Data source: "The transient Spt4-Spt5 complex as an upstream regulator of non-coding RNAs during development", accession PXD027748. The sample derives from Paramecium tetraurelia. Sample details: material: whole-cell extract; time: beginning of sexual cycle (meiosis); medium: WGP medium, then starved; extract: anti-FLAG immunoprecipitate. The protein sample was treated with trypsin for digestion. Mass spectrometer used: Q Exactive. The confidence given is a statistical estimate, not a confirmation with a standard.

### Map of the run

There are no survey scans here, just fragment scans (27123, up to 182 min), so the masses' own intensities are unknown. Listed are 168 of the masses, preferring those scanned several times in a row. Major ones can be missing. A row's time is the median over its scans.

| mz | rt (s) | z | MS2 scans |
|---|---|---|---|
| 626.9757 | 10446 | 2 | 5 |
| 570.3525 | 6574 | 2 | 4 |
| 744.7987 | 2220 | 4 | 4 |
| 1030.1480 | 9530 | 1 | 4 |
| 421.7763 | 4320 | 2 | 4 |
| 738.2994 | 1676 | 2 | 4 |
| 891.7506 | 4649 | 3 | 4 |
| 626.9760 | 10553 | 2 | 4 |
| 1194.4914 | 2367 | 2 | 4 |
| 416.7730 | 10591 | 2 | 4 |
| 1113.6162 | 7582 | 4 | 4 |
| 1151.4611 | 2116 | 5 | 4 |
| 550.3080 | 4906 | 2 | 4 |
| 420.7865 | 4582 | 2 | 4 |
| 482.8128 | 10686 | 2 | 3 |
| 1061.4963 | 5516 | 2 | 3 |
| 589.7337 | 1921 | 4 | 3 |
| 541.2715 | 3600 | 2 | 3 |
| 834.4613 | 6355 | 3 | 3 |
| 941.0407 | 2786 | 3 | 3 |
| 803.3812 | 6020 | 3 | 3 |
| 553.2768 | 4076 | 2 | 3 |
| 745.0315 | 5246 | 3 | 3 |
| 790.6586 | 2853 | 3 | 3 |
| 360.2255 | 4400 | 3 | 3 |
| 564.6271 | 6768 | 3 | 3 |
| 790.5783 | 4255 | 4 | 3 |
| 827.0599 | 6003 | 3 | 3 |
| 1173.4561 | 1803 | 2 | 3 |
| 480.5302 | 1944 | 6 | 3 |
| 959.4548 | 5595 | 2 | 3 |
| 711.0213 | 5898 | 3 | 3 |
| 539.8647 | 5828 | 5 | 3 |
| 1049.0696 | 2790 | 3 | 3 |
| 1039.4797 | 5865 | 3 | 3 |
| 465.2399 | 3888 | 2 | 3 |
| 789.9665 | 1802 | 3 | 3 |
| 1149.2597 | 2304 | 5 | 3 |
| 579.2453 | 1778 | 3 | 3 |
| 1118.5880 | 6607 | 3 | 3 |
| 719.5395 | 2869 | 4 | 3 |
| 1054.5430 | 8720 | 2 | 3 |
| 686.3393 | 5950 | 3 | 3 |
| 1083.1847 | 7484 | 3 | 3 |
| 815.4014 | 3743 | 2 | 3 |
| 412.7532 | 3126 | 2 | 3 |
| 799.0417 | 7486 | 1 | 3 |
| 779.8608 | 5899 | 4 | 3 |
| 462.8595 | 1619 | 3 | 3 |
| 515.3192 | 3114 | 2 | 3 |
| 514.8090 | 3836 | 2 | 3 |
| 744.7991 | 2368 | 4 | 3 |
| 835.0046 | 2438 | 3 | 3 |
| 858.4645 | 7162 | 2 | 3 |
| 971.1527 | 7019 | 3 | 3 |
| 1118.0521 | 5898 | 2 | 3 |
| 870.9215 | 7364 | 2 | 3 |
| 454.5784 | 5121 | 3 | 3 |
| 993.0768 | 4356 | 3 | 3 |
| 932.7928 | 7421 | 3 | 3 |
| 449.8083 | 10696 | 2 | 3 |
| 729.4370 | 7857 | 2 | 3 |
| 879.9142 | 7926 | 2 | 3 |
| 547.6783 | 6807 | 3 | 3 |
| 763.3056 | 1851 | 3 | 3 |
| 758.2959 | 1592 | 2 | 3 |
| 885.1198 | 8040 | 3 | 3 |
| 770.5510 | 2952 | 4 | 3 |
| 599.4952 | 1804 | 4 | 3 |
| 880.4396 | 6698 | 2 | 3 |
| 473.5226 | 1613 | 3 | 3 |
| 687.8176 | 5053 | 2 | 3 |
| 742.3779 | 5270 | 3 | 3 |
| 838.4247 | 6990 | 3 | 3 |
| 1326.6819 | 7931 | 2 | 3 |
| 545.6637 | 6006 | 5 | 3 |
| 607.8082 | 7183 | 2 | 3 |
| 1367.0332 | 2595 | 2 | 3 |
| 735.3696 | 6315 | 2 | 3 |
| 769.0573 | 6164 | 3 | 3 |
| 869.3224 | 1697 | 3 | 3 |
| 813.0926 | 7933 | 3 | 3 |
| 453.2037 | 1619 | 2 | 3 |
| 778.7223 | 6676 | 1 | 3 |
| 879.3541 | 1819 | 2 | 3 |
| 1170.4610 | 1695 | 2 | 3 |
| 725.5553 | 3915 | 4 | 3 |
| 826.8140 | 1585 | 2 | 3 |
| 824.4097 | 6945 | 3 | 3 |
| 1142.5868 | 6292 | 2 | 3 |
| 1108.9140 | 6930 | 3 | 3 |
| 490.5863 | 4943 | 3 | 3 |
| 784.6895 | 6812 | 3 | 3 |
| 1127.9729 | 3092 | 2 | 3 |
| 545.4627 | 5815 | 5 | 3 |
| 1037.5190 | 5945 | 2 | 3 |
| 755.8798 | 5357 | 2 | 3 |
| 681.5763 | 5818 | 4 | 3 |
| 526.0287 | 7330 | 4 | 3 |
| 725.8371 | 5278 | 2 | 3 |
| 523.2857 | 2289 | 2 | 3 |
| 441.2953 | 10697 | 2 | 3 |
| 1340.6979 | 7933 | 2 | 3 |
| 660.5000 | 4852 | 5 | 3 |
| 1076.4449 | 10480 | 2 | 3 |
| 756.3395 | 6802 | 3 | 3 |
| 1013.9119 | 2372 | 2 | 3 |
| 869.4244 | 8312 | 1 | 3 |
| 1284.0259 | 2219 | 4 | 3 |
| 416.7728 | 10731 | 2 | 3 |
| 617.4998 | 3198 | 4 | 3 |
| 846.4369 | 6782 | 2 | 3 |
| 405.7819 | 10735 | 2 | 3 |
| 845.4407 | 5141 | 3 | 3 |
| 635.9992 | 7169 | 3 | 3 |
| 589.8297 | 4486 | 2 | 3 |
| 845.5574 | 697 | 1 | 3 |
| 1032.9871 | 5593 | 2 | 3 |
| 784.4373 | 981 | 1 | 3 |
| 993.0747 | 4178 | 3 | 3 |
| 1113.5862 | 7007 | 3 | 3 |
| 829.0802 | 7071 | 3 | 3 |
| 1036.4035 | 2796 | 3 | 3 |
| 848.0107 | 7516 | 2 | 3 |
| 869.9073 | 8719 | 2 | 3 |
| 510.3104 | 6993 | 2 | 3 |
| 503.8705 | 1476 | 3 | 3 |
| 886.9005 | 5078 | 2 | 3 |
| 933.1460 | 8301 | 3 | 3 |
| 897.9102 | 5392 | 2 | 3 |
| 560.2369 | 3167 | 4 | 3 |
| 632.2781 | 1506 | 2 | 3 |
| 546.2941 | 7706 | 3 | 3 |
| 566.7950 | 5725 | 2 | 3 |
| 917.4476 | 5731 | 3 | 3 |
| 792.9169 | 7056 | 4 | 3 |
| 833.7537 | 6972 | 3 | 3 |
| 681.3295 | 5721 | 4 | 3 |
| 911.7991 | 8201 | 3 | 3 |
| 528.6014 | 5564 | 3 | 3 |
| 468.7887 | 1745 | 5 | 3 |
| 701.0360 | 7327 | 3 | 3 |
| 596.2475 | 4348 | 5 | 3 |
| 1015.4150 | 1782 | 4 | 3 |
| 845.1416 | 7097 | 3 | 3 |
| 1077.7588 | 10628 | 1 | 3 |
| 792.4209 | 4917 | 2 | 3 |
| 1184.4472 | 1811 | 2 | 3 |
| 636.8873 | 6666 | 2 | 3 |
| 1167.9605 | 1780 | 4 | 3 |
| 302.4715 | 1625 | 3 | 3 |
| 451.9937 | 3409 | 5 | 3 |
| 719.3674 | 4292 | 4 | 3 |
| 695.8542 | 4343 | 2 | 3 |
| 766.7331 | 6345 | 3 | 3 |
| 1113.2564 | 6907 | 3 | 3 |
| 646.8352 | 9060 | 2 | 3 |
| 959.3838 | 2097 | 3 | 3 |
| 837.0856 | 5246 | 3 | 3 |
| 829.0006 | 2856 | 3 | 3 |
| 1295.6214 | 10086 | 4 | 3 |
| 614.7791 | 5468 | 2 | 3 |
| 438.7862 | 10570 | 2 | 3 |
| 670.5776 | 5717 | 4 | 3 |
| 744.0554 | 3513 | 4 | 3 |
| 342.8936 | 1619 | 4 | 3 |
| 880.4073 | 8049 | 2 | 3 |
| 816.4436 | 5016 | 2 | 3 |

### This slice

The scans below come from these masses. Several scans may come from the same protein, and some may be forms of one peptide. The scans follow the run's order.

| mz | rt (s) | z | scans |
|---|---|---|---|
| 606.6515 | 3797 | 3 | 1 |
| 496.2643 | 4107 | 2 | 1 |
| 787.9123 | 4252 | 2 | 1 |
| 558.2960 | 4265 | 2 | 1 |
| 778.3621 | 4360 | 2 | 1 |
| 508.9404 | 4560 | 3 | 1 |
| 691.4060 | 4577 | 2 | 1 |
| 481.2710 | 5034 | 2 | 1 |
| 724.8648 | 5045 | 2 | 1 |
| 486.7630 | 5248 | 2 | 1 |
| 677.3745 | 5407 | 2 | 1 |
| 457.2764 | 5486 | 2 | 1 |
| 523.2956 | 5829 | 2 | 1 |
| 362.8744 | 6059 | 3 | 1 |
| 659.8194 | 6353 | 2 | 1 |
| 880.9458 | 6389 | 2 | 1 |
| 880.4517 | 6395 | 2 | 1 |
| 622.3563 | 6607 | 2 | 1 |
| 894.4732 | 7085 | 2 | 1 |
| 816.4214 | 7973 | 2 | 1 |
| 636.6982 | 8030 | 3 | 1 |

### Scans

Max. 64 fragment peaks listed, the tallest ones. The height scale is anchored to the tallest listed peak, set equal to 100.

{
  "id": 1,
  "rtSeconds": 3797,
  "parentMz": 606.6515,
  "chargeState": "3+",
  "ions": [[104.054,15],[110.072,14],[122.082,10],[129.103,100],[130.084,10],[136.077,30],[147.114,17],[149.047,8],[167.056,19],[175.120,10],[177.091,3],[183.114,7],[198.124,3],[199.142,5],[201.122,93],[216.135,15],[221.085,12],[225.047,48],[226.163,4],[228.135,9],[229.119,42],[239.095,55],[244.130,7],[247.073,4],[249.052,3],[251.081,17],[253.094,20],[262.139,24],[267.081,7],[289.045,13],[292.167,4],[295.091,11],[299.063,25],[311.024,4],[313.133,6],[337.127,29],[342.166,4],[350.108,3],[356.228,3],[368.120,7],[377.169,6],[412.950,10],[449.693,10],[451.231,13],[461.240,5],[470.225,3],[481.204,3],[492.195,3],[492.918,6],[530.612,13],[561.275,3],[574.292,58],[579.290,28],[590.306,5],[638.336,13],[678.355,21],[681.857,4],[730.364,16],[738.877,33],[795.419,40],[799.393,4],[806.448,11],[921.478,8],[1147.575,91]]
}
Peptide call: DLLNSKPEDKVQFER - 0.99
Source protein: glutamine--tRNA ligase (GSPATT00032125001, A0BTM6)
Identified fragments:
y1 175.120
y3 451.231
y4 579.290
y5 678.355
y6 806.448
y7 921.478
y7++ 461.240
y9 1147.575
y9++ 574.292
y10++ 638.336
y11++ 681.857
y12++ 738.877
y12+++ 492.918
y13++ 795.419
y13+++ 530.612
b2 229.119
y4-H2O 561.275
y12-NH3++ 730.364
a2 201.122
int. SK-H2O 198.124
int. SK 216.135
int. LN 228.135
int. DK 244.130
int. KVQ 356.228
int. KPED 470.225

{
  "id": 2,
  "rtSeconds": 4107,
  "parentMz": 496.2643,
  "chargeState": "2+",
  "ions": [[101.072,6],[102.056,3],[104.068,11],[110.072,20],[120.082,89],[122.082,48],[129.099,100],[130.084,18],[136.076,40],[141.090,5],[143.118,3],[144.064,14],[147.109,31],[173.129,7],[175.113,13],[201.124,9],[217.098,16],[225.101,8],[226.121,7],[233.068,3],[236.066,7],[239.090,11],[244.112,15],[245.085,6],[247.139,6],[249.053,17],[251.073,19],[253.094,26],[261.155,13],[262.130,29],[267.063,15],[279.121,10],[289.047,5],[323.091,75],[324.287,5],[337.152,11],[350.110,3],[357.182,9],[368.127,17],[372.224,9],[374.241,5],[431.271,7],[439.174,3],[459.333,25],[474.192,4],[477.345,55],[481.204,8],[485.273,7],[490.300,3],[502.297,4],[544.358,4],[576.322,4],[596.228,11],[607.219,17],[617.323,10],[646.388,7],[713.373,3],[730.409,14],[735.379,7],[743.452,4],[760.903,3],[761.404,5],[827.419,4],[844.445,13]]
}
Peptide call: FNLDQLNK - 0.99
Source protein: serine--tRNA ligase (GSPATT00006302001, A0C4T6)
Identified fragments:
y2 261.155
y3 374.241
y4 502.297
y5 617.323
y6 730.409
y7 844.445
y1-NH3 130.084
y4-NH3 485.273
b2-H2O 244.112
immonium Q 101.072
immonium F 120.082

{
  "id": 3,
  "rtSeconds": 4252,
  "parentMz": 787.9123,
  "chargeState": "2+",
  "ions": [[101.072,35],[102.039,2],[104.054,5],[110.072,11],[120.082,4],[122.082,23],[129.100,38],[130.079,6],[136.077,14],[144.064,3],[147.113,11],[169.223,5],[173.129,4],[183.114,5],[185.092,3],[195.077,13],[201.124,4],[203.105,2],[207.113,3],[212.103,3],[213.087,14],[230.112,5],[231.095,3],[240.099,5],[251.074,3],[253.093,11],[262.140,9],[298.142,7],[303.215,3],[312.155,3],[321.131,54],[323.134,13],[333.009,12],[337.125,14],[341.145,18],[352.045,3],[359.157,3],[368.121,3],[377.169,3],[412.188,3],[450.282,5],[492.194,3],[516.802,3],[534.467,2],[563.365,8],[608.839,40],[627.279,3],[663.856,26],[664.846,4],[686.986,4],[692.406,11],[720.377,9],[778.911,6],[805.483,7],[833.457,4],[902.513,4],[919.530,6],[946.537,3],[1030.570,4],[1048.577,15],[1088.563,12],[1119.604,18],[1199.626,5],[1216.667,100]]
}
Peptide call: ETQPAENLEIFRK - 0.99
Source protein: glutamine--tRNA ligase (GSPATT00032125001, A0BTM6)
Identified fragments:
y1 147.113
y2 303.215
y3 450.282
y4 563.365
y5 692.406
y6 805.483
y7 919.530
y8 1048.577
y9 1119.604
y10 1216.667
y10++ 608.839
b2 231.095
b3 359.157
y7-NH3 902.513
y8-H2O 1030.570
y10-NH3 1199.626
y11-H2O++ 663.856
b2-H2O 213.087
b3-H2O 341.145
a2 203.105
parent-H2O++ 778.911
int. TQ-H2O 212.103
int. TQ 230.112
int. PAE 298.142
immonium Q 101.072
immonium F 120.082

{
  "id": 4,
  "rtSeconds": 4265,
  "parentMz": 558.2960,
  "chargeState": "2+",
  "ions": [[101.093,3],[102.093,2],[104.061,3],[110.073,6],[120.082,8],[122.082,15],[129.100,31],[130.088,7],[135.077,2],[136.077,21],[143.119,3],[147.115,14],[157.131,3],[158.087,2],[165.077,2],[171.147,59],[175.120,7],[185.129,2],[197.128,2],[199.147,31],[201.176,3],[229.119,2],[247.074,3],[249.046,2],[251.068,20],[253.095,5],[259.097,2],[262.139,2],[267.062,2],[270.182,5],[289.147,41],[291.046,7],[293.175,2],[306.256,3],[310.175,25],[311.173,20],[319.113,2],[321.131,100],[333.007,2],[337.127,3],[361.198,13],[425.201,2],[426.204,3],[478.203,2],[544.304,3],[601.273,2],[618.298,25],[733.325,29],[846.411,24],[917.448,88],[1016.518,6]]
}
Peptide call: VVALDQEWR - 0.99
Source protein: serine--tRNA ligase (GSPATT00006302001, A0C4T6)
Identified fragments:
y1 175.120
y2 361.198
y4 618.298
y5 733.325
y6 846.411
y7 917.448
y8 1016.518
b2 199.147
b3 270.182
y4-NH3 601.273
a2 171.147
int. AL 185.129
int. LD 229.119

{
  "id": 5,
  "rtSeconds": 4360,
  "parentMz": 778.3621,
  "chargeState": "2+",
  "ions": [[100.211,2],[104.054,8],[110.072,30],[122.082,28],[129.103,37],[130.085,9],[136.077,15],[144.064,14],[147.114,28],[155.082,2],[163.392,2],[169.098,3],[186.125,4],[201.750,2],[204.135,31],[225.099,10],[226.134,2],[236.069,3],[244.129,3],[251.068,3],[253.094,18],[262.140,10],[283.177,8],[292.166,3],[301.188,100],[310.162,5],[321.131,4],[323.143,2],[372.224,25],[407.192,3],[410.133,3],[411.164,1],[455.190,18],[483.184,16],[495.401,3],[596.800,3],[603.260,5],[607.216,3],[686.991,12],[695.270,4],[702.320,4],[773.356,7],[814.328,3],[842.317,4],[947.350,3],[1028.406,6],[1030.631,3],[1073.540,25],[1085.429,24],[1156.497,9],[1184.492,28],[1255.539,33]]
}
Peptide call: TEDHPDFWGVAPGK - 0.99
Source protein: glutamine--tRNA ligase (GSPATT00032125001, A0BTM6)
Identified fragments:
y1 147.114
y2 204.135
y3 301.188
y4 372.224
y10 1073.540
b4 483.184
b6 695.270
b7 842.317
b8 1028.406
b9 1085.429
b10 1184.492
b11 1255.539
y1-H2O 129.103
y1-NH3 130.085
y2-H2O 186.125
y3-H2O 283.177
y11-H2O++ 596.800
a4 455.190
int. PG 155.082
int. AP 169.098
int. DH-CO 225.099
int. DH 253.094
int. PDFWG 603.260
int. PDFWGV 702.320
immonium H 110.072

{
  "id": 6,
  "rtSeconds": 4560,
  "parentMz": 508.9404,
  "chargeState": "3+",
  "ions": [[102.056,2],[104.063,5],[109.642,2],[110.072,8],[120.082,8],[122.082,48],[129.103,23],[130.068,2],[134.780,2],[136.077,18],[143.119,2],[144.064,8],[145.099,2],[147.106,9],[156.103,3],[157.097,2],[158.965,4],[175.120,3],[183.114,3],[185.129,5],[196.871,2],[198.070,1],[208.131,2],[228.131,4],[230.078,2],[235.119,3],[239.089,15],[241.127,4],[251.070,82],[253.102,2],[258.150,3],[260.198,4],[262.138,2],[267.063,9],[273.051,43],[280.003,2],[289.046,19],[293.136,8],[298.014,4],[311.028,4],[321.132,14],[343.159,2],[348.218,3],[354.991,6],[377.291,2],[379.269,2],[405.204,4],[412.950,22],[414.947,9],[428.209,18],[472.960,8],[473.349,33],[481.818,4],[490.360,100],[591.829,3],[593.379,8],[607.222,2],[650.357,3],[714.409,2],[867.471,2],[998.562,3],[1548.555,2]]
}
Peptide call: INDPSYEIPHVLK - 0.40
Source protein: Large ribosomal subunit protein bL28m (GSPATT00012824001, A0D2P9), if the peptide is right
Identified fragments:
y2 260.198
y5 593.379
y8 998.562
y10++ 591.829
b2 228.131
b3 343.159
y1-H2O 129.103
immonium E 102.056
immonium H 110.072
immonium Y 136.077

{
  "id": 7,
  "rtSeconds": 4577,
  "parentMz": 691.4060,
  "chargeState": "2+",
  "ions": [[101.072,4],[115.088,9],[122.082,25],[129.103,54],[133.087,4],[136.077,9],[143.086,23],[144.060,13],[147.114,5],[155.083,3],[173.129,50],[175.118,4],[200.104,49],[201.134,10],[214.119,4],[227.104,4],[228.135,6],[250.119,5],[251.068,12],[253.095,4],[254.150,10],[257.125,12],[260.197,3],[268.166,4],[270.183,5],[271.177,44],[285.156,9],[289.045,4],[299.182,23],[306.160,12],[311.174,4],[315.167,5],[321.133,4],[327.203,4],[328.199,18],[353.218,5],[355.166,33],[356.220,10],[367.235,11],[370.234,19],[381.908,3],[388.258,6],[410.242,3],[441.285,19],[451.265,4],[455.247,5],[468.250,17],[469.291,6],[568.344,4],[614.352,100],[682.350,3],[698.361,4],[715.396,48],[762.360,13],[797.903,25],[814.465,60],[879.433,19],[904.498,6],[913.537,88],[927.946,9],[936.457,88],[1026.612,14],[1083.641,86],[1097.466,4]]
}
Peptide call: AAGVGIVVTPEQIK - 0.99
Source protein: glutamine--tRNA ligase (GSPATT00032125001, A0BTM6)
Identified fragments:
y1 147.114
y2 260.197
y3 388.258
y5 614.352
y6 715.396
y7 814.465
y8 913.537
y9 1026.612
y10 1083.641
b3 200.104
b7 568.344
y1-H2O 129.103
y6-NH3 698.361
b6-H2O 451.265
a2 115.088
int. GVG 214.119
int. PE 227.104
int. AGV 228.135
int. VGI 270.183
int. AGVG 285.156
int. GVGI 327.203
immonium Q 101.072

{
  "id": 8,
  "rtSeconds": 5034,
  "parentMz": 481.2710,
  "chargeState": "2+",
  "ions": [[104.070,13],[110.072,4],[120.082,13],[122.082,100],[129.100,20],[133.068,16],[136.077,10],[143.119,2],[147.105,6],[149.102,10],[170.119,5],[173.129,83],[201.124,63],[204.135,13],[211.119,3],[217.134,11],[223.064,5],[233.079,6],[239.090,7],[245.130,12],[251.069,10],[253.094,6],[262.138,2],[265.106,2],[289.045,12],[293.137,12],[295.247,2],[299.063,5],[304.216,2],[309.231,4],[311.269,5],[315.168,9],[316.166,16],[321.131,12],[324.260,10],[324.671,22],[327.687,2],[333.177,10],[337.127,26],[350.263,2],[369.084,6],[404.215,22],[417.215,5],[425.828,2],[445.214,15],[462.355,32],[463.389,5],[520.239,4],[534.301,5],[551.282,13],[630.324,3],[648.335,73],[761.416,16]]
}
Peptide call: SLLPFAEGK - 0.99
Source protein: glutamine--tRNA ligase (GSPATT00032125001, A0BTM6)
Identified fragments:
y2 204.135
y3 333.177
y4 404.215
y5 551.282
y6 648.335
y6++ 324.671
y7 761.416
b2 201.124
y3-H2O 315.168
y6-H2O 630.324
a2 173.129
int. PF-CO 217.134
int. PF 245.130
int. PFA 316.166
immonium F 120.082

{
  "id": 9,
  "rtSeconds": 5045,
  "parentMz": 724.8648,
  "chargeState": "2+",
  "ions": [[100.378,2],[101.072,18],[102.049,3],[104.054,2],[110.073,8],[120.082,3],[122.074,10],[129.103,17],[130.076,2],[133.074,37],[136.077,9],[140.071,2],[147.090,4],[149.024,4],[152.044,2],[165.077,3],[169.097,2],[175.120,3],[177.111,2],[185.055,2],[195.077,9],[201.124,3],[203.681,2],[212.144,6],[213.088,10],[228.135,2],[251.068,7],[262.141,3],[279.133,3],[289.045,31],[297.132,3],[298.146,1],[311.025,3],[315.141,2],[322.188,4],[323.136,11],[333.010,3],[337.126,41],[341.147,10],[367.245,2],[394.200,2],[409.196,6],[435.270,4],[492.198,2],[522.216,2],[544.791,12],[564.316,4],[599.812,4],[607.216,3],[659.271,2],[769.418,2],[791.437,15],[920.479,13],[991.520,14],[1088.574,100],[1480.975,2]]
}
Peptide call: ETQPAENLEIFR picked at isotope +2 - 0.99
Source protein: glutamine--tRNA ligase (GSPATT00032125001, A0BTM6)
Identified fragments:
y1 175.120
y2 322.188
y3 435.270
y4 564.316
y6 791.437
y7 920.479
y8 991.520
y9 1088.574
y9++ 544.791
y10-H2O++ 599.812
b2-H2O 213.088
b3-H2O 341.147
int. PA 169.097
int. NL 228.135
immonium Q 101.072
immonium F 120.082

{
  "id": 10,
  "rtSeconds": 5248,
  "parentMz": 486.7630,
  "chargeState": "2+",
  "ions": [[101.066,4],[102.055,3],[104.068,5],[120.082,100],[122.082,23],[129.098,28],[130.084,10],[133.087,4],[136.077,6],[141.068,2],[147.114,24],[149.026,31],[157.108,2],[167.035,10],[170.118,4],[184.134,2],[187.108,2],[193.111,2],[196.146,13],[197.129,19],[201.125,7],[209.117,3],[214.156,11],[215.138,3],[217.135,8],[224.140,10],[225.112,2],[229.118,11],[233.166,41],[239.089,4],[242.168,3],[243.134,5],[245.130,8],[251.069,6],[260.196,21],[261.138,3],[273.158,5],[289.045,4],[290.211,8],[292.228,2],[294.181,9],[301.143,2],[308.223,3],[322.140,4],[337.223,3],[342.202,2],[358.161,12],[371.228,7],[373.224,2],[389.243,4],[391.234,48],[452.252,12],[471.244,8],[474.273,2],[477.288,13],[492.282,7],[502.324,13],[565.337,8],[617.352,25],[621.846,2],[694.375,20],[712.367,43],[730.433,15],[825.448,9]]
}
Peptide call: FLGYTPFK - 0.99
Source protein: glutamine--tRNA ligase (GSPATT00032125001, A0BTM6)
Identified fragments:
y1 147.114
y2 294.181
y3 391.234
y4 492.282
y6 712.367
y7 825.448
y1-NH3 130.084
y3-H2O 373.224
y4-H2O 474.273
a2 233.166
int. PF-CO 217.135
int. PF 245.130
int. GYT 322.140
immonium F 120.082
immonium Y 136.077

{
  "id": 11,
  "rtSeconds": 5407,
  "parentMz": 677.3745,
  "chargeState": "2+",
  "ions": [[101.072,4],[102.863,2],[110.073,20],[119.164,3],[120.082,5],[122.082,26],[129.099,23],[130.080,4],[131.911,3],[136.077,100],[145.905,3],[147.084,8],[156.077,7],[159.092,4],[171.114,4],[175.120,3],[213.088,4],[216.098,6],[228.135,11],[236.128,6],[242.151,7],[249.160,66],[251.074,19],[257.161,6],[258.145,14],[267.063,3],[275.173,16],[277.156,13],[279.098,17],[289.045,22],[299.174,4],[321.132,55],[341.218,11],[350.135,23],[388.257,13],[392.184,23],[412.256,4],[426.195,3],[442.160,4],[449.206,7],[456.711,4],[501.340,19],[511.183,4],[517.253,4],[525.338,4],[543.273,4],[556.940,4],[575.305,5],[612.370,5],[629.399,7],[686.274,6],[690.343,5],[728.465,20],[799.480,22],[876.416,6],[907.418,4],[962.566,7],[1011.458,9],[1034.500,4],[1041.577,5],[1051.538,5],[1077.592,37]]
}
Peptide call: LYDYAVQLIQK - 0.99
Source protein: glutamine--tRNA ligase (GSPATT00032125001, A0BTM6)
Identified fragments:
y2 275.173
y3 388.257
y4 501.340
y5 629.399
y6 728.465
y8 962.566
y9 1077.592
b2 277.156
b3 392.184
y2-H2O 257.161
y2-NH3 258.145
y5-NH3 612.370
a2 249.160
int. AV 171.114
int. VQ 228.135
int. QL 242.151
int. YD 279.098
int. AVQ 299.174
int. VQL 341.218
int. DYA 350.135
int. AVQL 412.256
int. YDY 442.160
int. DYAV 449.206
immonium Q 101.072
immonium Y 136.077

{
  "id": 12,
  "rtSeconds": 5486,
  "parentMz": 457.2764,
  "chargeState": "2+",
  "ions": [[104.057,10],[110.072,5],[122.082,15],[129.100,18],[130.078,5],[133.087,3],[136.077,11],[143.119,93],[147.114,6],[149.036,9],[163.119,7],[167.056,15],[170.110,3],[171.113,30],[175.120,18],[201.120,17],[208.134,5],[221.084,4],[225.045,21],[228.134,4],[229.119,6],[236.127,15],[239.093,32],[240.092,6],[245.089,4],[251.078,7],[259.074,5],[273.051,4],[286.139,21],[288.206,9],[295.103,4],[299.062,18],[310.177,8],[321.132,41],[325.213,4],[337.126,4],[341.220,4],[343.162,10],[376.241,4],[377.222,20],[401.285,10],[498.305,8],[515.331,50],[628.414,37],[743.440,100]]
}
Peptide call: GLDINLLR - 0.99
Source protein: serine--tRNA ligase (GSPATT00006302001, A0C4T6)
Identified fragments:
y1 175.120
y2 288.206
y3 401.285
y4 515.331
y5 628.414
y6 743.440
b2 171.113
b3 286.139
y4-NH3 498.305
a2 143.119
int. IN 228.134
int. LD 229.119
int. INL 341.220
int. DIN 343.162

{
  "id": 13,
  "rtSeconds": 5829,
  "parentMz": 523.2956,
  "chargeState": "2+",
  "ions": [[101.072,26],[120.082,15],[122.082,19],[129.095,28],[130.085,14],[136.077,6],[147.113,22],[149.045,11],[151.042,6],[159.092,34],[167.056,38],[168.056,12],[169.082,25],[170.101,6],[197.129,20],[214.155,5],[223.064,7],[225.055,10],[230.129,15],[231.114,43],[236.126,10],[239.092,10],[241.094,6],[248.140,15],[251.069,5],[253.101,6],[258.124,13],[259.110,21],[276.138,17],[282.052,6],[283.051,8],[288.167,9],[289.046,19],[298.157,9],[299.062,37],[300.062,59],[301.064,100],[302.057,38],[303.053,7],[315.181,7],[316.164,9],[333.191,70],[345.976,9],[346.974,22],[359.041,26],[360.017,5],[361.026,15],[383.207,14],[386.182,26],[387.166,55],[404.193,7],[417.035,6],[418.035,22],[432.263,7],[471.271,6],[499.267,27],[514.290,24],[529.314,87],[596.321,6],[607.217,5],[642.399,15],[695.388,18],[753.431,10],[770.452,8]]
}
Peptide call: QFQIPVWK - 0.99
Source protein: 40S ribosomal protein S12 (GSPATT00031594001, A0BS46)
Identified fragments:
y1 147.113
y2 333.191
y3 432.263
y4 529.314
y5 642.399
y6 770.452
b2 276.138
b3 404.193
y1-NH3 130.085
y2-H2O 315.181
y2-NH3 316.164
y6-NH3 753.431
b2-H2O 258.124
b2-NH3 259.110
b3-H2O 386.182
b3-NH3 387.166
b4-H2O 499.267
b5-H2O 596.321
b6-H2O 695.388
a1 101.072
a2 248.140
parent-H2O++ 514.290
int. PV 197.129
int. PVW 383.207
immonium F 120.082
immonium W 159.092

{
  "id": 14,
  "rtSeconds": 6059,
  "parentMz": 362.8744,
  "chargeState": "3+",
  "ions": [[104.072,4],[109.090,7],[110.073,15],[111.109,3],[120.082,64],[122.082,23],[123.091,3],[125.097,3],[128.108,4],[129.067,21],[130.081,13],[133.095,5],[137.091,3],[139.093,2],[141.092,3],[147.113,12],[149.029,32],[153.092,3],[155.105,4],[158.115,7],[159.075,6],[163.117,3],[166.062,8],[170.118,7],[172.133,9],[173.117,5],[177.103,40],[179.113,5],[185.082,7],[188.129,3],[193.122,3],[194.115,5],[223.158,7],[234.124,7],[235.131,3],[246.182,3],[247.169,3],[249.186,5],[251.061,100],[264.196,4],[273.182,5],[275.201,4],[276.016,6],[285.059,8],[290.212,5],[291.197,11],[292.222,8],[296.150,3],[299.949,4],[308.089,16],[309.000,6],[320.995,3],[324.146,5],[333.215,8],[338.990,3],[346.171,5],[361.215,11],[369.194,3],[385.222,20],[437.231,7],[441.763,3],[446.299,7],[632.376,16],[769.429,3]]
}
Peptide call: GFLHWLSVK - 0.99
Source protein: glutamine--tRNA ligase (GSPATT00032125001, A0BTM6)
Identified fragments:
y1 147.113
y2 246.182
y3 333.215
y4 446.299
y5 632.376
y6 769.429
y6++ 385.222
y7++ 441.763
b4-H2O 437.231
a2 177.103
immonium H 110.073
immonium F 120.082

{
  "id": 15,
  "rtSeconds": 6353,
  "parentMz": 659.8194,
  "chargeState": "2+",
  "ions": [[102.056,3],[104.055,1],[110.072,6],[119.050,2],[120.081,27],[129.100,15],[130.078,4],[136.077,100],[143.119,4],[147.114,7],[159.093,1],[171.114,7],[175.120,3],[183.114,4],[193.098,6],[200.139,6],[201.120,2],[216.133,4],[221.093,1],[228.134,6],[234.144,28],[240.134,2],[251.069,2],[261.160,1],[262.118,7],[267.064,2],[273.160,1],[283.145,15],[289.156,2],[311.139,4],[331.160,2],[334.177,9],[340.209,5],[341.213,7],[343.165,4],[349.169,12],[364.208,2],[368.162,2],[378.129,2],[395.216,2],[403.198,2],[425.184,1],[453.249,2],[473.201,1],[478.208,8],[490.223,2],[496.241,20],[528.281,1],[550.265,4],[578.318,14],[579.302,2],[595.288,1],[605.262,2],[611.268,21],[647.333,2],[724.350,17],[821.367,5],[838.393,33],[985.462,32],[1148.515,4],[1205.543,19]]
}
Peptide call: LGYFNLDFDSK - 0.99
Source protein: glutamine--tRNA ligase (GSPATT00032125001, A0BTM6)
Identified fragments:
y1 147.114
y2 234.144
y3 349.169
y4 496.241
y5 611.268
y6 724.350
y7 838.393
y8 985.462
y9 1148.515
y10 1205.543
b2 171.114
b3 334.177
b5 595.288
y2-H2O 216.133
y3-H2O 331.160
y7-NH3 821.367
a2 143.119
int. GY-CO 193.098
int. NL-CO 200.139
int. GY 221.093
int. NL 228.134
int. FN 262.118
int. YF-CO 283.145
int. YF 311.139
int. GYF 368.162
int. DFD 378.129
int. YFN 425.184
immonium F 120.081
immonium Y 136.077

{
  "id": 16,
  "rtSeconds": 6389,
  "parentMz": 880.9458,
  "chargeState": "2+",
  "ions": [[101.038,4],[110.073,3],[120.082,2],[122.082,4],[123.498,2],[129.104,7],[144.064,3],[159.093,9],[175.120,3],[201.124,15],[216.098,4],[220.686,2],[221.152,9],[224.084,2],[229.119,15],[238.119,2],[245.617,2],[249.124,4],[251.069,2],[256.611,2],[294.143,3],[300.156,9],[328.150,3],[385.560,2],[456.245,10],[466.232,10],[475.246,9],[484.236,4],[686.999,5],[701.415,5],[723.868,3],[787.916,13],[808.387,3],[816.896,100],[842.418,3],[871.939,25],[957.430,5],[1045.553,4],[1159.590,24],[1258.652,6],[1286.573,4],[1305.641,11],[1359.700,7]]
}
Peptide call: DLATTVNSEQLLNWR picked at isotope +1 - 0.90
Source protein: glutamine--tRNA ligase (GSPATT00032125001, A0BTM6)
Identified fragments:
y1 175.120
y3 475.246
y5 701.415
y8 1045.553
y9 1159.590
y10 1258.652
y11 1359.700
b2 229.119
b3 300.156
b5-H2O 484.236
a2 201.124
parent-NH3++ 871.939
immonium W 159.093

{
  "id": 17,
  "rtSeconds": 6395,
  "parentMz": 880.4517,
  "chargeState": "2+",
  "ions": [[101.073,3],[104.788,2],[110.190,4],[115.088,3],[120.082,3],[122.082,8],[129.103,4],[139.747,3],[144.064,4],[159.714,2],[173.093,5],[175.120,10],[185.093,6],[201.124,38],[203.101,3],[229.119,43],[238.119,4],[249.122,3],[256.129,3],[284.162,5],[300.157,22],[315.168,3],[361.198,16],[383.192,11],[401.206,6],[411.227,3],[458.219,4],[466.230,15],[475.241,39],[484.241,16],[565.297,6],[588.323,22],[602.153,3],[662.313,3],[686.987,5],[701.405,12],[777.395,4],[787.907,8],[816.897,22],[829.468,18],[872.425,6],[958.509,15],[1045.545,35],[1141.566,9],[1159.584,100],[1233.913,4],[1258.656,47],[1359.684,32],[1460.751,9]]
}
Peptide call: DLATTVNSEQLLNWR - 0.99
Source protein: glutamine--tRNA ligase (GSPATT00032125001, A0BTM6)
Identified fragments:
y1 175.120
y2 361.198
y3 475.241
y4 588.323
y5 701.405
y6 829.468
y7 958.509
y8 1045.545
y9 1159.584
y10 1258.656
y11 1359.684
y12 1460.751
b2 229.119
b3 300.157
b4 401.206
y3-NH3 458.219
y9-H2O 1141.566
b4-H2O 383.192
b5-H2O 484.241
a2 201.124
int. AT 173.093
int. TT-H2O 185.093
int. TT 203.101
int. TVN 315.168

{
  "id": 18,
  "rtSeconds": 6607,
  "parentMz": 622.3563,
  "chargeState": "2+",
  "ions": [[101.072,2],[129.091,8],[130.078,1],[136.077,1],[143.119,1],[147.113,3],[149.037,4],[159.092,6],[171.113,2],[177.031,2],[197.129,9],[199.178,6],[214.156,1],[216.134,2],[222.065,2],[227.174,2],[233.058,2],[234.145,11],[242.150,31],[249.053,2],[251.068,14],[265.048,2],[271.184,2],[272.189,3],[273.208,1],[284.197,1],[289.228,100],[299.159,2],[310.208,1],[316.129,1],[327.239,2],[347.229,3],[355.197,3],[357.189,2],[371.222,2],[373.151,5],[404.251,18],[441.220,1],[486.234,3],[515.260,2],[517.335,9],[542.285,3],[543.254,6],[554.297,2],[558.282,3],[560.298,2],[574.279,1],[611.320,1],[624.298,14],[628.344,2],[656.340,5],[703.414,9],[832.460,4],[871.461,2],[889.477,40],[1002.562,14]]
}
Peptide call: GALLGEWIGISK - 0.99
Source protein: 40S ribosomal protein S12 (GSPATT00031594001, A0BS46)
Identified fragments:
y1 147.113
y2 234.145
y3 347.229
y4 404.251
y5 517.335
y6 703.414
y7 832.460
y8 889.477
y9 1002.562
b3 242.150
y2-H2O 216.134
y8-H2O 871.461
a2 101.072
a3 214.156
int. LG-CO 143.119
int. LG 171.113
int. LL 227.174
int. LLG 284.197
int. EW 316.129
int. GEW 373.151
int. LGEW 486.234
immonium W 159.092

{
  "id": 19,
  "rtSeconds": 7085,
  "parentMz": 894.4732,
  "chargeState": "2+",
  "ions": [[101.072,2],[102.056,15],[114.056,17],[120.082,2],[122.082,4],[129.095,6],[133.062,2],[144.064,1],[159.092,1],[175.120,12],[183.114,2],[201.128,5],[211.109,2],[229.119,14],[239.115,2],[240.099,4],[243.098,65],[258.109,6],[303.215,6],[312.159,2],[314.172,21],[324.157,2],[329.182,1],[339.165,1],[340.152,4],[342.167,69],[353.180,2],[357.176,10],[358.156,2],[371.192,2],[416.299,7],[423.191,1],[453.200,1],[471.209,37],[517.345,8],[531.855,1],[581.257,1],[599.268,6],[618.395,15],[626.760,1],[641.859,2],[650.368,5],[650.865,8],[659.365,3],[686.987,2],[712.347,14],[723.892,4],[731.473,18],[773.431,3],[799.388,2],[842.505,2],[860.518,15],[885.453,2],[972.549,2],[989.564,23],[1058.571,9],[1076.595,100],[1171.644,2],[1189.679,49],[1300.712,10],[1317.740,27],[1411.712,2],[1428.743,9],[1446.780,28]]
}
Peptide call: (+42.01)-AEVEQLSEELTTLKR - 0.99
Source protein: 40S ribosomal protein S12 (GSPATT00031594001, A0BS46)
Identified fragments:
y1 175.120
y2 303.215
y3 416.299
y4 517.345
y5 618.395
y6 731.473
y7 860.518
y8 989.564
y9 1076.595
y10 1189.679
y11 1317.740
y12 1446.780
y12++ 723.892
y13++ 773.431
b1 114.056
b2 243.098
b3 342.167
b4 471.209
b5 599.268
b6 712.347
b7 799.388
y7-H2O 842.505
y11-NH3 1300.712
y11-H2O++ 650.368
y11-NH3++ 650.865
b3-H2O 324.157
b4-H2O 453.200
b5-H2O 581.257
a3 314.172
int. EV-H2O 211.109
int. EV 229.119
int. EQ-H2O 240.099
int. EQ 258.109
int. QLS 329.182
int. VEQ-H2O 339.165
int. EQL-H2O 353.180
int. VEQ 357.176
int. EQL 371.192
immonium Q 101.072
immonium E 102.056

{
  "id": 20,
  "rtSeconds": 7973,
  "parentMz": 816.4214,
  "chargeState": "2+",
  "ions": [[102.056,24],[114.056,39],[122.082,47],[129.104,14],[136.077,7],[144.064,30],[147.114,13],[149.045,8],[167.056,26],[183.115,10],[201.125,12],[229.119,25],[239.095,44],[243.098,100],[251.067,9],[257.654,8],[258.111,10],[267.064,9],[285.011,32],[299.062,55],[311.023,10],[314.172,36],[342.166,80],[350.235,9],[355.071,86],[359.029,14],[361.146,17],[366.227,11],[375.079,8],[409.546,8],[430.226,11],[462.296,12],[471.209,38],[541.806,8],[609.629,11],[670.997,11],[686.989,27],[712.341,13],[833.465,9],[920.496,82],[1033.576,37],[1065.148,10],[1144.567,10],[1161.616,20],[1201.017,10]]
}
Against scan 19, the neutral mass is about 156.10 Da lighter. Shared peaks include that scan's b1, b2, b3, b4 and b6. Shifted by that mass: scan 19's y2 to 147.114 (y1 here), y5 to 462.296 (y4 here), y8 to 833.465 (y7 here), y9 to 920.496 (y8 here), y10 to 1033.576 (y9 here).
Peptide call: (+42.01)-AEVEQLSEELTTLK - 0.99
Source protein: 40S ribosomal protein S12 (GSPATT00031594001, A0BS46)
Identified fragments:
y1 147.114
y4 462.296
y7 833.465
y8 920.496
y9 1033.576
y10 1161.616
b1 114.056
b2 243.098
b3 342.166
b4 471.209
b6 712.341
y1-H2O 129.104
a3 314.172
int. LS-H2O 183.115
int. LS 201.125
int. EV 229.119
int. EQ 258.111
immonium E 102.056

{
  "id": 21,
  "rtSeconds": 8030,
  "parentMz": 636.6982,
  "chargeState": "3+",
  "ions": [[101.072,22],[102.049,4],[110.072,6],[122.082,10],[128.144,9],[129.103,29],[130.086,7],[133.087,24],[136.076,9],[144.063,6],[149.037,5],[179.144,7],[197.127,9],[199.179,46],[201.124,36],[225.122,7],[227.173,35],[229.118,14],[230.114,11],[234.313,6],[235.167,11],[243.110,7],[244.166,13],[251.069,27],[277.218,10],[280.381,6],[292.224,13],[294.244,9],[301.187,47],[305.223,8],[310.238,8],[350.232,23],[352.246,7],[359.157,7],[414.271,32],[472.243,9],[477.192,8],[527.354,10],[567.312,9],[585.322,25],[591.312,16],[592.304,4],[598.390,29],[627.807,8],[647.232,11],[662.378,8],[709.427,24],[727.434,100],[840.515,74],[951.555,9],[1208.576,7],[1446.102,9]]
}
Peptide call: LLTQELNQQIEAILGPK - 0.99
Source protein: glutamine--tRNA ligase (GSPATT00032125001, A0BTM6)
Identified fragments:
y2 244.166
y3 301.187
y4 414.271
y5 527.354
y6 598.390
y7 727.434
y8 840.515
y12++ 662.378
b2 227.173
b5 585.322
y1-H2O 129.103
y1-NH3 130.086
y7-H2O 709.427
y9-NH3 951.555
b5-H2O 567.312
a2 199.179
int. TQ 230.114
int. NQ 243.110
int. TQE 359.157
immonium Q 101.072

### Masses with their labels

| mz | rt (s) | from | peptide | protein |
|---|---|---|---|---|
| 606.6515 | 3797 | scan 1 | DLLNSKPEDKVQFER | glutamine--tRNA ligase (A0BTM6) |
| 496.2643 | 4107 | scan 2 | FNLDQLNK | serine--tRNA ligase (A0C4T6) |
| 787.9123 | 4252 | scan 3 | ETQPAENLEIFRK | glutamine--tRNA ligase (A0BTM6) |
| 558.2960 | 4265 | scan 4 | VVALDQEWR | serine--tRNA ligase (A0C4T6) |
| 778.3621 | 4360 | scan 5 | TEDHPDFWGVAPGK | glutamine--tRNA ligase (A0BTM6) |
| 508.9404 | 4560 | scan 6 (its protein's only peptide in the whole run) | INDPSYEIPHVLK (only a guess) | Large ribosomal subunit protein bL28m (A0D2P9), if the peptide is right (rests on one peptide) |
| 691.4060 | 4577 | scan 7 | AAGVGIVVTPEQIK | glutamine--tRNA ligase (A0BTM6) |
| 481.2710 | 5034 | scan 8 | SLLPFAEGK | glutamine--tRNA ligase (A0BTM6) |
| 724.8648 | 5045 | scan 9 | ETQPAENLEIFR picked at isotope +2 | glutamine--tRNA ligase (A0BTM6) |
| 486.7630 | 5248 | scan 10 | FLGYTPFK | glutamine--tRNA ligase (A0BTM6) |
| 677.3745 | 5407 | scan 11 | LYDYAVQLIQK | glutamine--tRNA ligase (A0BTM6) |
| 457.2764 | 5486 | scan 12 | GLDINLLR | serine--tRNA ligase (A0C4T6) |
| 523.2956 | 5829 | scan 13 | QFQIPVWK | 40S ribosomal protein S12 (A0BS46) |
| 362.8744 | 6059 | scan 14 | GFLHWLSVK | glutamine--tRNA ligase (A0BTM6) |
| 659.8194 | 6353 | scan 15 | LGYFNLDFDSK | glutamine--tRNA ligase (A0BTM6) |
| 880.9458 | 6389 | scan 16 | DLATTVNSEQLLNWR picked at isotope +1 | glutamine--tRNA ligase (A0BTM6) |
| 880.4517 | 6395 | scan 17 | DLATTVNSEQLLNWR | glutamine--tRNA ligase (A0BTM6) |
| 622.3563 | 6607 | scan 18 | GALLGEWIGISK | 40S ribosomal protein S12 (A0BS46) |
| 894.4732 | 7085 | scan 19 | (+42.01)-AEVEQLSEELTTLKR | 40S ribosomal protein S12 (A0BS46) |
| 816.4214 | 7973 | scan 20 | (+42.01)-AEVEQLSEELTTLK | 40S ribosomal protein S12 (A0BS46) |
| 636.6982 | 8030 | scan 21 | LLTQELNQQIEAILGPK | glutamine--tRNA ligase (A0BTM6) |

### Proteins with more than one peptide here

- Scans 1, 3, 5, 7, 8, 9, 10, 11, 14, 15, 16, 17 and 21: 12 peptides of glutamine--tRNA ligase (GSPATT00032125001, A0BTM6). These scans cover residues 108-121, 152-177, 226-240, 308-315, 326-336, 363-375, 612-625, 658-666 and 711-736 of its 785 residues.
- Scans 2, 4 and 12: 3 peptides of serine--tRNA ligase (GSPATT00006302001, A0C4T6). These scans cover residues 2-9, 36-44 and 48-55 of its 451 residues.
- Scans 13, 18, 19 and 20: 4 peptides of 40S ribosomal protein S12 (GSPATT00031594001, A0BS46). These scans cover residues 2-16, 67-74 and 78-89 of its 129 residues.